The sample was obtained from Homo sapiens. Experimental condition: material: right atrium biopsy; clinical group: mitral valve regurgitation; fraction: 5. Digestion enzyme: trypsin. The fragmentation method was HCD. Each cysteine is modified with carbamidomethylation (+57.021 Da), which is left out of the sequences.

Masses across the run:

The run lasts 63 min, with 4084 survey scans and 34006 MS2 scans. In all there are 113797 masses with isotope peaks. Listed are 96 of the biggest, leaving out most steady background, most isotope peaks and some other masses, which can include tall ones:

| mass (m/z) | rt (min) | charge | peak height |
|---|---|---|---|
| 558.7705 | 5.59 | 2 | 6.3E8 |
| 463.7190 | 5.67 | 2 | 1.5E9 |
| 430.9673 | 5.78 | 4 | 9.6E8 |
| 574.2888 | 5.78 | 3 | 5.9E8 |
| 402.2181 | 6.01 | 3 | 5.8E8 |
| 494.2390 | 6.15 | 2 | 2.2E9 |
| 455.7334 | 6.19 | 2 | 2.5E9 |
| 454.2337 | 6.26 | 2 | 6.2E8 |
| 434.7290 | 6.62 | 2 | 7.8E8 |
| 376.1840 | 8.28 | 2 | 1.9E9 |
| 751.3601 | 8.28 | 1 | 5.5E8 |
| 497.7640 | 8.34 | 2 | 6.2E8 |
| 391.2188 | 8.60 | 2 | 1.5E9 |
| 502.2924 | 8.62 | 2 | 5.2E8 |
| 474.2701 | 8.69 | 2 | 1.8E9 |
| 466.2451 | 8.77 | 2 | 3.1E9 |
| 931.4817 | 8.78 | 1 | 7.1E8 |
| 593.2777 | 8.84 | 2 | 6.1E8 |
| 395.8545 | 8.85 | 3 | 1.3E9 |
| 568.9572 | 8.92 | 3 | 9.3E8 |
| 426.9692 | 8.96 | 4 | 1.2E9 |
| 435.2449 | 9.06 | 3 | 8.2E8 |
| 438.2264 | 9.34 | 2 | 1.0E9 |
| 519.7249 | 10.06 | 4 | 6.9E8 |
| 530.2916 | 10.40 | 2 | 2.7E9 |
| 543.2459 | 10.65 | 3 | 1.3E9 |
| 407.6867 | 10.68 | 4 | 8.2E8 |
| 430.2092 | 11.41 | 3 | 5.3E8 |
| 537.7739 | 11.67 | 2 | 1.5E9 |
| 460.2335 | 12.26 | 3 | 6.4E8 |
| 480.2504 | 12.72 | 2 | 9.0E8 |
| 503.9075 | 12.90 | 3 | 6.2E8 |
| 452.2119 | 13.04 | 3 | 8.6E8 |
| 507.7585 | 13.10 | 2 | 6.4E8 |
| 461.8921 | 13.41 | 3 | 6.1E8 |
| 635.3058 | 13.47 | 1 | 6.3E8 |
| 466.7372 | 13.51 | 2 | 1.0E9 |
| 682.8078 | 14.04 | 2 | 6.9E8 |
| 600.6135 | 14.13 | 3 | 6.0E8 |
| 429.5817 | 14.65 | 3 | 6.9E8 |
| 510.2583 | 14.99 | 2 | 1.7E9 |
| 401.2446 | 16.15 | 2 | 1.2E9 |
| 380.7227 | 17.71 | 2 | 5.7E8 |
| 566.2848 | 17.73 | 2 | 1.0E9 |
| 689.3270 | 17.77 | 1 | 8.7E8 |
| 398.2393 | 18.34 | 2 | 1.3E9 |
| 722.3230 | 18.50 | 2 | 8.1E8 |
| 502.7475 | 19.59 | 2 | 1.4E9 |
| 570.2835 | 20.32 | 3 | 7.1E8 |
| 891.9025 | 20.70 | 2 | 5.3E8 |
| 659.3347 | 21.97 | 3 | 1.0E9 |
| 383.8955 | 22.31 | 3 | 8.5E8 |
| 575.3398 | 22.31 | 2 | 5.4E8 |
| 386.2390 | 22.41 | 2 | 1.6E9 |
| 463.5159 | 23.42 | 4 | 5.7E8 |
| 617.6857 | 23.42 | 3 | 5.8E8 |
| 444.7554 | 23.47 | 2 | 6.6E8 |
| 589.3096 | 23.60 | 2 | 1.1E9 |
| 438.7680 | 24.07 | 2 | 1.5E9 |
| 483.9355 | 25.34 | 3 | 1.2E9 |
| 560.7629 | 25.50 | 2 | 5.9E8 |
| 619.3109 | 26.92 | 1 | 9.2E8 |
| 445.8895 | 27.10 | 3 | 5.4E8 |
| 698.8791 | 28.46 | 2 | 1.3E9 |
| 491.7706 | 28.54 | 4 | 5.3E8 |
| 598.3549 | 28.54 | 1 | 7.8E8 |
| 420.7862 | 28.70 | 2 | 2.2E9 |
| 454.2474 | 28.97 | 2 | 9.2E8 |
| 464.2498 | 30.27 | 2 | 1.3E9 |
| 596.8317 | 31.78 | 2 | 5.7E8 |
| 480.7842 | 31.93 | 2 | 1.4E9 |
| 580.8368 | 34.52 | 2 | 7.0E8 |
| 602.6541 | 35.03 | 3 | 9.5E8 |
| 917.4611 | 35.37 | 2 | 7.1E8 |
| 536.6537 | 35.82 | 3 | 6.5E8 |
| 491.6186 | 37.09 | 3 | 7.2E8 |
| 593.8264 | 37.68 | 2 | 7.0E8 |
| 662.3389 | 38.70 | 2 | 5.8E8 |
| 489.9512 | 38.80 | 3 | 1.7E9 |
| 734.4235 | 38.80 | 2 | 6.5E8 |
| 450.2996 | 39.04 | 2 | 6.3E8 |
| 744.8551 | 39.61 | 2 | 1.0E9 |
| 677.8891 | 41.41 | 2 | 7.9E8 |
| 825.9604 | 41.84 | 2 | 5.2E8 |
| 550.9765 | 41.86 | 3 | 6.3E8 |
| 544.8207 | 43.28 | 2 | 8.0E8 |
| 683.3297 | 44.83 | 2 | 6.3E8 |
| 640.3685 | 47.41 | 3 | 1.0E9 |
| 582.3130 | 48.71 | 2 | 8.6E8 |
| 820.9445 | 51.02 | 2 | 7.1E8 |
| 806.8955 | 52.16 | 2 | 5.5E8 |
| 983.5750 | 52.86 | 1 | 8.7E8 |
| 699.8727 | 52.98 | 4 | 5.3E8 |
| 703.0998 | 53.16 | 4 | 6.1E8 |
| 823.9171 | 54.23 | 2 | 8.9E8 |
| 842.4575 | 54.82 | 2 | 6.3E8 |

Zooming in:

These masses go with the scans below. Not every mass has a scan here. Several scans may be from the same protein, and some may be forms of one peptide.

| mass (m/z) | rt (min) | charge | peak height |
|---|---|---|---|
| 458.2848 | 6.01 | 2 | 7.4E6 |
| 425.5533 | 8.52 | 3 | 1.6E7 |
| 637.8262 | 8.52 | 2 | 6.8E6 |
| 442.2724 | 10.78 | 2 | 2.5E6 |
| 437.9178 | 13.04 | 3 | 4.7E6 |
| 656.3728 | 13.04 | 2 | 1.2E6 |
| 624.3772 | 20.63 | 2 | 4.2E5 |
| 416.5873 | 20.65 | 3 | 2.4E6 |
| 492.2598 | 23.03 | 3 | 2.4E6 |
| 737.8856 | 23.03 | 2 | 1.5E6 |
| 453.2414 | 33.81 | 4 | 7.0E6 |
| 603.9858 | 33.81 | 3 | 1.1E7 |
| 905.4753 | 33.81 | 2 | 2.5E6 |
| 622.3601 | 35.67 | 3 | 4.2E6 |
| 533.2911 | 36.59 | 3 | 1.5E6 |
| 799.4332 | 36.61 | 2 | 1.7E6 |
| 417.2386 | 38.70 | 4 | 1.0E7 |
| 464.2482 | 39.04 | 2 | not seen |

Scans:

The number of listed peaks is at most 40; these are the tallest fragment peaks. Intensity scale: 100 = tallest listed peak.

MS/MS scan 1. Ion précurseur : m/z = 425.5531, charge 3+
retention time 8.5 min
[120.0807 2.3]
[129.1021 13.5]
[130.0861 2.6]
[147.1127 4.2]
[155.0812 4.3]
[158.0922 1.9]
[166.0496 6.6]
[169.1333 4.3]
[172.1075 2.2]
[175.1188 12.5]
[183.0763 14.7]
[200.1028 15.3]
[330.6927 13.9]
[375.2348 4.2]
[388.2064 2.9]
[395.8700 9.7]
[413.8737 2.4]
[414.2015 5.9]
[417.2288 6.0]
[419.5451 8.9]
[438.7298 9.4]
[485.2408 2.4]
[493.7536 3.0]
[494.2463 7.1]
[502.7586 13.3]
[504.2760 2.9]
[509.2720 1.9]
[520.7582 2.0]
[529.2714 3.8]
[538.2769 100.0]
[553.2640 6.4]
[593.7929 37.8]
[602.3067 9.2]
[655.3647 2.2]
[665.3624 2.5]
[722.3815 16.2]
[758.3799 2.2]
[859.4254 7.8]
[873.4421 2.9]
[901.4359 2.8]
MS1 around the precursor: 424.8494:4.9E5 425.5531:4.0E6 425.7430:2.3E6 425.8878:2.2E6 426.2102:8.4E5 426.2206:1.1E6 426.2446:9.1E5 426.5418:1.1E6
Candidate sequences:
1. AQAQTDRESLR	very strong
Protein: HLA class I histocompatibility antigen, B alpha chain (HLA-B, P01889)
Annotated peaks: 175.1188 = y1; 375.2348 = y3; 504.2760 = y4; 330.6927 = y5 2+; 388.2064 = y6 2+; 438.7298 = y7 2+; 502.7586 = y8 2+; 538.2769 = y9 2+; 602.3067 = y10 2+; 200.1028 = b2; 158.0922 = y1-NH3; 758.3799 = y6-NH3; 859.4254 = y7-NH3; 493.7536 = y8-H2O 2+; 494.2463 = y8-NH3 2+; 529.2714 = y9-H2O 2+; 593.7929 = y10-NH3 2+; 183.0763 = b2-NH3; 172.1075 = a2; 419.5451 = p-H2O 3+

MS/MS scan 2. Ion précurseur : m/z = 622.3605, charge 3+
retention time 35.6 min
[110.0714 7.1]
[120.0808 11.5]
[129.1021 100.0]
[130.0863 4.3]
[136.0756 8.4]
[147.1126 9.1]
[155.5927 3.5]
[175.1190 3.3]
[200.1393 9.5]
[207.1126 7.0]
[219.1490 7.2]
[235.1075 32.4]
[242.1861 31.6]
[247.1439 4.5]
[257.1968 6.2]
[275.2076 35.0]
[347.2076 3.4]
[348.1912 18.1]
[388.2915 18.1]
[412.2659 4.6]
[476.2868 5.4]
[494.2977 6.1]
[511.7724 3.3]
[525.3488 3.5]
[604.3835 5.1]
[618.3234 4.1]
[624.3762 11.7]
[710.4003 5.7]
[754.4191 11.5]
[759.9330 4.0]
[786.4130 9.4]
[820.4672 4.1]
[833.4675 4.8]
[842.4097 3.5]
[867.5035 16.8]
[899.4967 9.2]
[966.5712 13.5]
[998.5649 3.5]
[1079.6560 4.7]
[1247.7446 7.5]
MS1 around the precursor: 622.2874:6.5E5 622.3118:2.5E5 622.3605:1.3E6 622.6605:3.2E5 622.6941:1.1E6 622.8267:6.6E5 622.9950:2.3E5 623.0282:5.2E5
Candidate sequences:
1. AKFVGDPALVLNDIHKK	very strong
Protein: Dystroglycan 1 (DAG1, Q14118)
Annotated peaks: 147.1126 = y1; 275.2076 = y2; 412.2659 = y3; 525.3488 = y4; 754.4191 = y6; 867.5035 = y7; 966.5712 = y8; 1079.6560 = y9; 1247.7446 = y11; 624.3762 = y11 2+; 710.4003 = y13 2+; 759.9330 = y14 2+; 833.4675 = y15 2+; 200.1393 = b2; 347.2076 = b3; 618.3234 = b6; 786.4130 = b8; 899.4967 = b9; 998.5649 = b10; 129.1021 = y1-H2O; 130.0863 = y1-NH3; 257.1968 = y2-H2O; 219.1490 = int FV-CO; 247.1439 = int FV; 110.0714 = immonium H; 120.0808 = immonium F

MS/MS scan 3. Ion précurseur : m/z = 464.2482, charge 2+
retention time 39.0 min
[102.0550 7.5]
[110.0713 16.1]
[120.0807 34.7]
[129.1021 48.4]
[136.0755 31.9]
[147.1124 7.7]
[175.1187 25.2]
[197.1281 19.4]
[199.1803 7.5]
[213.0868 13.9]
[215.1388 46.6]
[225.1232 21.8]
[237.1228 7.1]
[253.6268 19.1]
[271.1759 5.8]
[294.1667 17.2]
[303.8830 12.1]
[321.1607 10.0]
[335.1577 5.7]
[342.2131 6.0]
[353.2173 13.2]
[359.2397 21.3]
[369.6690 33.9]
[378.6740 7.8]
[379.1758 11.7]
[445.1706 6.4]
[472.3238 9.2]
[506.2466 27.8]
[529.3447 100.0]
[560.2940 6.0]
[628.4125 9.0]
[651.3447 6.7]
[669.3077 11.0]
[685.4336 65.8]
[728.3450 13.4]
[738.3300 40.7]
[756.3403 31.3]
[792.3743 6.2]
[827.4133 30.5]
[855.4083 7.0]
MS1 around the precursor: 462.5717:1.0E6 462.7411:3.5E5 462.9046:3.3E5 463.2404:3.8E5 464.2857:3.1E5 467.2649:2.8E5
Candidate sequences: unassigned
Several fragments fit a peptide of similar m/z: ELGVGIALR (2+), giving 175.1187 = y1; 359.2397 = y3; 472.3238 = y4; 529.3447 = y5; 628.4125 = y6; 685.4336 = y7

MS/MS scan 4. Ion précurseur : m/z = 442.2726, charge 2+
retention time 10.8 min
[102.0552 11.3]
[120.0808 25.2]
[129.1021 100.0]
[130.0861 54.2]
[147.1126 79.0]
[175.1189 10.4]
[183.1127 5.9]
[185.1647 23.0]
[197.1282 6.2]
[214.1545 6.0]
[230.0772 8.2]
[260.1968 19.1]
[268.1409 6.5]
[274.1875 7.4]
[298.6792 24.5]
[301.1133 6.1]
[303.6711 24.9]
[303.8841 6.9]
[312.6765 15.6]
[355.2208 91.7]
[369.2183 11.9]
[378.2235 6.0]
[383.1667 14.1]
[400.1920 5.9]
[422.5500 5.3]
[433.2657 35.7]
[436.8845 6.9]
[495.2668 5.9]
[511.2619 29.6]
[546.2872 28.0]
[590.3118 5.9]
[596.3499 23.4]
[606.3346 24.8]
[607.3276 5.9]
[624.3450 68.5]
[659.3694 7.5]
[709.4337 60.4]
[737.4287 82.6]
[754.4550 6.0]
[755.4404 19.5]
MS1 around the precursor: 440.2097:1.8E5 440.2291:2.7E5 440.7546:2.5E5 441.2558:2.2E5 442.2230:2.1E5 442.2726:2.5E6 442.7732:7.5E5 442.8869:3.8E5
Candidate sequences:
1. (-17.03)-QRDKLIK	very strong
Protein: NADH dehydrogenase [ubiquinone] iron-sulfur protein 5 (NDUFS5, O43920)
Annotated peaks: 147.1126 = y1; 260.1968 = y2; 268.1409 = b2; 383.1667 = b3; 511.2619 = b4; 624.3450 = b5; 312.6765 = b5 2+; 737.4287 = b6; 369.2183 = b6 2+; 129.1021 = y1-H2O; 130.0861 = y1-NH3; 606.3346 = b5-H2O; 303.6711 = b5-H2O 2+; 596.3499 = a5; 709.4337 = a6; 433.2657 = p-H2O 2+

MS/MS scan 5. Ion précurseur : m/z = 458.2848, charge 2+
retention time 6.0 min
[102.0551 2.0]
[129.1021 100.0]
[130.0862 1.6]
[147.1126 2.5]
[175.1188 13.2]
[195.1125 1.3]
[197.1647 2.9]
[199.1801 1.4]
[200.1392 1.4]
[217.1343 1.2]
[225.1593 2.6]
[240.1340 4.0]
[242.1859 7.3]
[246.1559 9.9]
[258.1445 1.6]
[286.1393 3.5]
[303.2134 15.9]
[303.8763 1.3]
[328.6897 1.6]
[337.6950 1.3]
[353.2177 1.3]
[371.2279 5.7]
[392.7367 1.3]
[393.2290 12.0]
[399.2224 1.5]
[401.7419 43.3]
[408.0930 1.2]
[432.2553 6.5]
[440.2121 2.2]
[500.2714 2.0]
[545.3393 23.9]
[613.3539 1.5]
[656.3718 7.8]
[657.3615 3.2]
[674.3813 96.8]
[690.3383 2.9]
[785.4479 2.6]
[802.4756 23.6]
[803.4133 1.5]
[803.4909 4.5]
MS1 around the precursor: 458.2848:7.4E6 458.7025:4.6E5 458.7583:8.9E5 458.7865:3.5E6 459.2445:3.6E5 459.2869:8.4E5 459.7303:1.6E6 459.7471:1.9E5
Candidate sequences:
1. LKEIERK	strong
2. IKELEKR	very weak
More than one sequence is compatible with the scan.
Annotated peaks for the leading candidate: 147.1126 = y1; 303.2134 = y2; 432.2553 = y3; 545.3393 = y4; 674.3813 = y5; 337.6950 = y5 2+; 802.4756 = y6; 401.7419 = y6 2+; 242.1859 = b2; 371.2279 = b3; 613.3539 = b5; 129.1021 = y1-H2O; 130.0862 = y1-NH3; 656.3718 = y5-H2O; 657.3615 = y5-NH3; 328.6897 = y5-H2O 2+; 785.4479 = y6-NH3; 392.7367 = y6-H2O 2+; 393.2290 = y6-NH3 2+; 225.1593 = b2-NH3; 353.2177 = b3-H2O; 240.1340 = int KE-H2O; 258.1445 = int KE; 500.2714 = int KEIE; 102.0551 = immonium E

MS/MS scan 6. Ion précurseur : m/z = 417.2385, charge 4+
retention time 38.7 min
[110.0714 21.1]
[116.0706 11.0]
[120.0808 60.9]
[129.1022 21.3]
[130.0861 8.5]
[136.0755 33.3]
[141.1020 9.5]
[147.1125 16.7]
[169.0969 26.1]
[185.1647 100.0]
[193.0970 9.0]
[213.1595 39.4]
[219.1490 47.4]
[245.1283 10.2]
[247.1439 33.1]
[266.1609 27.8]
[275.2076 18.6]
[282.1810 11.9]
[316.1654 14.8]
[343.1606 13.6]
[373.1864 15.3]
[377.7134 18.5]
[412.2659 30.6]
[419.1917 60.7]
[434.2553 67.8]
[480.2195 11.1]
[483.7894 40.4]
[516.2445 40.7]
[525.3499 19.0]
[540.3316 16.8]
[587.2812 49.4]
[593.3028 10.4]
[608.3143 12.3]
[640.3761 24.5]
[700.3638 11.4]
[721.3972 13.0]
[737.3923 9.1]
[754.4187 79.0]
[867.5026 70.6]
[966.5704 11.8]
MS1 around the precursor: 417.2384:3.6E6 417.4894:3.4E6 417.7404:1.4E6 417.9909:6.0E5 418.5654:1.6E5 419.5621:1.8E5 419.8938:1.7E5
Against scan 2, the neutral mass is about 199.13 Da lighter. The peaks in common include scan 2's y1, y2, y3, y4, y6, y7 and y8. Moved by the same mass: that scan's b6 to 419.1917 (b4 here), b8 to 587.2812 (b6 here), b9 to 700.3638 (b7 here).
Candidate sequences:
1. FVGDPALVLNDIHKK	very strong
Protein: Dystroglycan 1 (DAG1, Q14118)
Annotated peaks: 147.1125 = y1; 275.2076 = y2; 412.2659 = y3; 525.3499 = y4; 640.3761 = y5; 754.4187 = y6; 377.7134 = y6 2+; 867.5026 = y7; 434.2553 = y7 2+; 966.5704 = y8; 483.7894 = y8 2+; 540.3316 = y9 2+; 247.1439 = b2; 419.1917 = b4; 516.2445 = b5; 587.2812 = b6; 700.3638 = b7; 129.1022 = y1-H2O; 130.0861 = y1-NH3; 737.3923 = y6-NH3; 219.1490 = a2; 141.1020 = int PA-CO; 169.0969 = int PA; 185.1647 = int LV-CO; 213.1595 = int LV; 266.1609 = int HK; 282.1810 = int PAL; 343.1606 = int LND; 480.2195 = int NDIH; 110.0714 = immonium H; 120.0808 = immonium F

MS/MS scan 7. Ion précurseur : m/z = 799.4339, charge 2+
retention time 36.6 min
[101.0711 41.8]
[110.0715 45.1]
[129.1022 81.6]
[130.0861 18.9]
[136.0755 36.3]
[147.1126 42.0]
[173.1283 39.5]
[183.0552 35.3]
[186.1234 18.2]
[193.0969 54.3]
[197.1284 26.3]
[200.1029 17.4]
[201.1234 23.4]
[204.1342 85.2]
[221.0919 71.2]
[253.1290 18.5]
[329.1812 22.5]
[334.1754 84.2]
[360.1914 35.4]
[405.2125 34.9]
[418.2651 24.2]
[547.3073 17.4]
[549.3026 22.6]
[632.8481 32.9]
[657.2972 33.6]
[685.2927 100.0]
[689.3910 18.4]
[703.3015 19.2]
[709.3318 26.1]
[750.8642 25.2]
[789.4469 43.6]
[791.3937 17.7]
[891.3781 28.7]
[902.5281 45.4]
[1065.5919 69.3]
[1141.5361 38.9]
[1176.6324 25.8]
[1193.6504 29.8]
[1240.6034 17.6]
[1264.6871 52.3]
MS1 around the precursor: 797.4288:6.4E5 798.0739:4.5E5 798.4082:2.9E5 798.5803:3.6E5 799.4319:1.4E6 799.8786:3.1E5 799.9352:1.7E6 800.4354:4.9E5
Candidate sequences:
1. GYIAQYLNKETIGK	very strong
Protein: Arginine-hydroxylase NDUFAF5, mitochondrial (NDUFAF5, Q5TEU4)
Annotated peaks: 147.1126 = y1; 204.1342 = y2; 418.2651 = y4; 547.3073 = y5; 789.4469 = y7; 902.5281 = y8; 1065.5919 = y9; 1193.6504 = y10; 1264.6871 = y11; 632.8481 = y11 2+; 689.3910 = y12 2+; 221.0919 = b2; 334.1754 = b3; 405.2125 = b4; 129.1022 = y1-H2O; 130.0861 = y1-NH3; 186.1234 = y2-H2O; 1176.6324 = y10-NH3; 193.0969 = a2; 200.1029 = int AQ; 101.0711 = immonium Q; 136.0755 = immonium Y

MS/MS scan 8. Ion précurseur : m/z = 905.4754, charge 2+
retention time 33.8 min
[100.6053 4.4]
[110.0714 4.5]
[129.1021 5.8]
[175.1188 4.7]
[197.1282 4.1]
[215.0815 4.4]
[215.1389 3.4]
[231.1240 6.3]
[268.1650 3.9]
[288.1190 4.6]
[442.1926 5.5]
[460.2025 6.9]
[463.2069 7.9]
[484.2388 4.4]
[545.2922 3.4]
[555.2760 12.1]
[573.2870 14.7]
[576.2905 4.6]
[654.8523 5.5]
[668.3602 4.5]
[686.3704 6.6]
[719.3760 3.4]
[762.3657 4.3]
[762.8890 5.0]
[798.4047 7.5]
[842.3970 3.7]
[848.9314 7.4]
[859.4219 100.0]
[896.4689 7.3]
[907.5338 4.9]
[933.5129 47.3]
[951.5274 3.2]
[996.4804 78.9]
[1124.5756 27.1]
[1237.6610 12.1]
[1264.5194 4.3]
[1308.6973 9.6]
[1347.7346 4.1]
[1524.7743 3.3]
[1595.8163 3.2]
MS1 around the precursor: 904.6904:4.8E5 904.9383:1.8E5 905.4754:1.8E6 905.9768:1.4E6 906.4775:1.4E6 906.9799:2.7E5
Candidate sequences:
1. ITASEALKHPWICQR	very strong
Protein: Calcium/calmodulin-dependent protein kinase type II subunit delta (CAMK2D, Q13557)
Annotated peaks: 175.1188 = y1; 463.2069 = y3; 576.2905 = y4; 762.3657 = y5; 859.4219 = y6; 996.4804 = y7; 1124.5756 = y8; 1237.6610 = y9; 1308.6973 = y10; 654.8523 = y10 2+; 719.3760 = y11 2+; 1524.7743 = y12; 762.8890 = y12 2+; 1595.8163 = y13; 798.4047 = y13 2+; 848.9314 = y14 2+; 215.1389 = b2; 573.2870 = b6; 686.3704 = b7; 951.5274 = b9; 1347.7346 = b12; 842.3970 = y6-NH3; 197.1282 = b2-H2O; 268.1650 = b3-H2O; 484.2388 = b5-H2O; 555.2760 = b6-H2O; 668.3602 = b7-H2O; 933.5129 = b9-H2O; 545.2922 = a6; 896.4689 = p-H2O 2+; 288.1190 = int ASE; 460.2025 = int WIC; 110.0714 = immonium H

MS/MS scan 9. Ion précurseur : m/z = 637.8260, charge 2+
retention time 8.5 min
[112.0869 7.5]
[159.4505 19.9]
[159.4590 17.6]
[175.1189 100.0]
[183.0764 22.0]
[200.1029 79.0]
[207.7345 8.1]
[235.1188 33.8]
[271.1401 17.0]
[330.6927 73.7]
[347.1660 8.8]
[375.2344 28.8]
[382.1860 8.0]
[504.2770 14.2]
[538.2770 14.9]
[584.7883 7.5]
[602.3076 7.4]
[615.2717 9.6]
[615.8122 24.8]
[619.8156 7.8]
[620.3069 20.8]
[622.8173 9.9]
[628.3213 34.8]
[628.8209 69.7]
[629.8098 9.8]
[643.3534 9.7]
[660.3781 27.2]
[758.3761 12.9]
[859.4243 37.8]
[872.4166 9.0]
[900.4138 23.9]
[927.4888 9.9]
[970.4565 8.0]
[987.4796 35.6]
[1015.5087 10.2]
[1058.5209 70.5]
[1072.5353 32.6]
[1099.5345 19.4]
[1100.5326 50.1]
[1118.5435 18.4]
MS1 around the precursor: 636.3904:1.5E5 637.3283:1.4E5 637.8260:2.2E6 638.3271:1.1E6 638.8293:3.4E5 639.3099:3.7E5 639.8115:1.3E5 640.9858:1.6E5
Same neutral mass as scan 1, in a different charge state and at about the same time. Recurring here: scan 1's b2, y1, y3, y4, y5 2+, y9 2+ and y10 2+.
Candidate sequences:
1. AQAQTDRESLR	very strong
Protein: HLA class I histocompatibility antigen, B alpha chain (HLA-B, P01889)
Annotated peaks: 175.1189 = y1; 375.2344 = y3; 504.2770 = y4; 660.3781 = y5; 330.6927 = y5 2+; 538.2770 = y9 2+; 602.3076 = y10 2+; 200.1029 = b2; 271.1401 = b3; 615.2717 = b6; 900.4138 = b8; 1100.5326 = b10; 643.3534 = y5-NH3; 758.3761 = y6-NH3; 859.4243 = y7-NH3; 987.4796 = y8-NH3; 1058.5209 = y9-NH3; 183.0764 = b2-NH3; 872.4166 = a8; 1072.5353 = a10; 628.8209 = p-H2O 2+; 112.0869 = immonium R-NH3

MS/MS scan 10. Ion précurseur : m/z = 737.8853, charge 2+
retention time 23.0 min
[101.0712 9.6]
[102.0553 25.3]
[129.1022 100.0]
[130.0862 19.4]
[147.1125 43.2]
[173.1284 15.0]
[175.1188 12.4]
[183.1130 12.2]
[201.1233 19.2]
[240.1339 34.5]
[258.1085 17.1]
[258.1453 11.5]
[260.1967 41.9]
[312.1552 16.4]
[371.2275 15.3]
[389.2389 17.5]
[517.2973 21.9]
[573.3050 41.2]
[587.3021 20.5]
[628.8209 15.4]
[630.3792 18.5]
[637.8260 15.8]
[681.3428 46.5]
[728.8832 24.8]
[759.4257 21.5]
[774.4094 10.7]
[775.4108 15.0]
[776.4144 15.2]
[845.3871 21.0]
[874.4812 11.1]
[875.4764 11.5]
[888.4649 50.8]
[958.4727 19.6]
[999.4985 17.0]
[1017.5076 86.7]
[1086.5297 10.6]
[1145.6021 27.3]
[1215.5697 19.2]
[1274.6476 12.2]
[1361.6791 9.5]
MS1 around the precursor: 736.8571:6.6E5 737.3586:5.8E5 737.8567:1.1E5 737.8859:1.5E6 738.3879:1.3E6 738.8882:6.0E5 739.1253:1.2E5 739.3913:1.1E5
Candidate sequences:
1. LSEKEEEIQELK	very strong
Protein: cGMP-dependent protein kinase 1 (PRKG1, Q13976)
Annotated peaks: 147.1125 = y1; 260.1967 = y2; 389.2389 = y3; 517.2973 = y4; 630.3792 = y5; 759.4257 = y6; 888.4649 = y7; 1017.5076 = y8; 1145.6021 = y9; 573.3050 = y9 2+; 1274.6476 = y10; 637.8260 = y10 2+; 1361.6791 = y11; 681.3428 = y11 2+; 201.1233 = b2; 587.3021 = b5; 845.3871 = b7; 958.4727 = b8; 1086.5297 = b9; 1215.5697 = b10; 129.1022 = y1-H2O; 130.0862 = y1-NH3; 371.2275 = y3-H2O; 999.4985 = y8-H2O; 628.8209 = y10-H2O 2+; 183.1130 = b2-H2O; 312.1552 = b3-H2O; 173.1284 = a2; 728.8832 = p-H2O 2+; 240.1339 = int EK-H2O; 258.1085 = int QE; 258.1453 = int EK; 101.0712 = immonium Q; 102.0553 = immonium E

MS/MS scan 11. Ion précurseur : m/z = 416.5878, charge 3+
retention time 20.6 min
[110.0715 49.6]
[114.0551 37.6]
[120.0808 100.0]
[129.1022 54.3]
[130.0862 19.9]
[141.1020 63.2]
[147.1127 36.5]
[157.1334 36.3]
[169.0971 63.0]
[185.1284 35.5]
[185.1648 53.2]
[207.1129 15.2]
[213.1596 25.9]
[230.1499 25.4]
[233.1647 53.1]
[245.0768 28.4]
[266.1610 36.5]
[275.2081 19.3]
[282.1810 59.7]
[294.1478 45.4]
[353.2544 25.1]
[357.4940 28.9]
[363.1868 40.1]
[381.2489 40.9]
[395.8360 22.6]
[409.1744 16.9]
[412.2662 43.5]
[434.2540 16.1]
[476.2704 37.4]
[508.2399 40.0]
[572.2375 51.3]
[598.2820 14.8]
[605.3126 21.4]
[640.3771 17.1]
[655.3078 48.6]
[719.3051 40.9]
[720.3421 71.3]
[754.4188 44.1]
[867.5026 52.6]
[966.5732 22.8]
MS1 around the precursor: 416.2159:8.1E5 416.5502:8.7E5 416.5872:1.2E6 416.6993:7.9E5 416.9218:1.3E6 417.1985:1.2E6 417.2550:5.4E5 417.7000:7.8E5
Compared with scan 6, the neutral mass is about 418.18 Da lighter. Recurring here: that scan's y1, y2, y3, y5, y6, y7, y7 2+ and y8. Shifted by that mass: scan 6's b6 to 169.0971 (b2 here), b7 to 282.1810 (b3 here).
Candidate sequences:
1. PALVLNDIHKK	very strong
Protein: Dystroglycan 1 (DAG1, Q14118)
Annotated peaks: 147.1127 = y1; 275.2081 = y2; 412.2662 = y3; 640.3771 = y5; 754.4188 = y6; 867.5026 = y7; 434.2540 = y7 2+; 966.5732 = y8; 169.0971 = b2; 282.1810 = b3; 381.2489 = b4; 129.1022 = y1-H2O; 130.0862 = y1-NH3; 141.1020 = a2; 353.2544 = a4; 110.0715 = immonium H

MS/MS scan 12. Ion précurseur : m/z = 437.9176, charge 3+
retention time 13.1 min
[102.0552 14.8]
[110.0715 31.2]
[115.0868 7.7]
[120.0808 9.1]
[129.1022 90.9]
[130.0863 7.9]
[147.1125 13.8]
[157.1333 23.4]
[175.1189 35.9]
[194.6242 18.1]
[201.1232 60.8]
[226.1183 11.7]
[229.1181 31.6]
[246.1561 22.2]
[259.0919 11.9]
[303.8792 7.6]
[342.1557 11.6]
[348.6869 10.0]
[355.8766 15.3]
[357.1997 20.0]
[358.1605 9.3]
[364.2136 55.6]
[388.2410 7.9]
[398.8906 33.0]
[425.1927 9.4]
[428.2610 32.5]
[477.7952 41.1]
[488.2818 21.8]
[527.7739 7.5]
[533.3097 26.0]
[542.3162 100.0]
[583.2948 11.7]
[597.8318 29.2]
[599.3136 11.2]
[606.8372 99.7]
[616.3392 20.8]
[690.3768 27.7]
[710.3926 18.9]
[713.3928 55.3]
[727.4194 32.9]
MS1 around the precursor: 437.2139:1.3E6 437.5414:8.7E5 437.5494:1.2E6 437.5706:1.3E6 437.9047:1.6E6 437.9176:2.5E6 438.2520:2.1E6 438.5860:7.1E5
Candidate sequences:
1. VEEVKPLEGRR	very strong
Protein: Neural cell adhesion molecule L1-like protein (CHL1, O00533)
Annotated peaks: 175.1189 = y1; 388.2410 = y3; 194.6242 = y3 2+; 727.4194 = y6; 364.2136 = y6 2+; 428.2610 = y7 2+; 477.7952 = y8 2+; 542.3162 = y9 2+; 606.8372 = y10 2+; 229.1181 = b2; 358.1605 = b3; 710.3926 = y6-NH3; 533.3097 = y9-H2O 2+; 597.8318 = y10-H2O 2+; 201.1232 = a2; 259.0919 = int EE; 102.0552 = immonium E

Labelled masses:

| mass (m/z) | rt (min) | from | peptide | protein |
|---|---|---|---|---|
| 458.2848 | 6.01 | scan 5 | LKEIERK | - |
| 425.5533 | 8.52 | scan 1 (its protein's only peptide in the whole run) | AQAQTDRESLR | HLA-B (rests on one peptide) |
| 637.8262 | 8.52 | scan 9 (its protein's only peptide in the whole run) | AQAQTDRESLR | HLA-B (rests on one peptide) |
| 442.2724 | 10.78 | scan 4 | (-17.03)-QRDKLIK | NDUFS5 |
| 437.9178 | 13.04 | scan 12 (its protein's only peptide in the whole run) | VEEVKPLEGRR | CHL1 (rests on one peptide) |
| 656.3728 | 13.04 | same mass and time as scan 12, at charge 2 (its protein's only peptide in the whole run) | VEEVKPLEGRR | CHL1 (rests on one peptide) |
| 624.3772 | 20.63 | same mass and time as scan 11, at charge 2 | PALVLNDIHKK | DAG1 |
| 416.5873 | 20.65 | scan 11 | PALVLNDIHKK | DAG1 |
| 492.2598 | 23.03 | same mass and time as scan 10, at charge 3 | LSEKEEEIQELK | PRKG1 |
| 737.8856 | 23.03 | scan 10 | LSEKEEEIQELK | PRKG1 |
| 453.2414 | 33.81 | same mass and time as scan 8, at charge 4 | ITASEALKHPWICQR | CAMK2D |
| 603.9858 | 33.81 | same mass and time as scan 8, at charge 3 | ITASEALKHPWICQR | CAMK2D |
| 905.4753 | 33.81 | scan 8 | ITASEALKHPWICQR | CAMK2D |
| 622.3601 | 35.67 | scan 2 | AKFVGDPALVLNDIHKK | DAG1 |
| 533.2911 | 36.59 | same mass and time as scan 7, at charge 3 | GYIAQYLNKETIGK | NDUFAF5 |
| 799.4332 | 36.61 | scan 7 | GYIAQYLNKETIGK | NDUFAF5 |
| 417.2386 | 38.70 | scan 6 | FVGDPALVLNDIHKK | DAG1 |
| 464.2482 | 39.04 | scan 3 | no label | - |

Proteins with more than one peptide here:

- Scans 2, 6 and 11: 3 peptides of Dystroglycan 1 (DAG1, Q14118). These scans cover residues 610-626 of its 895 residues.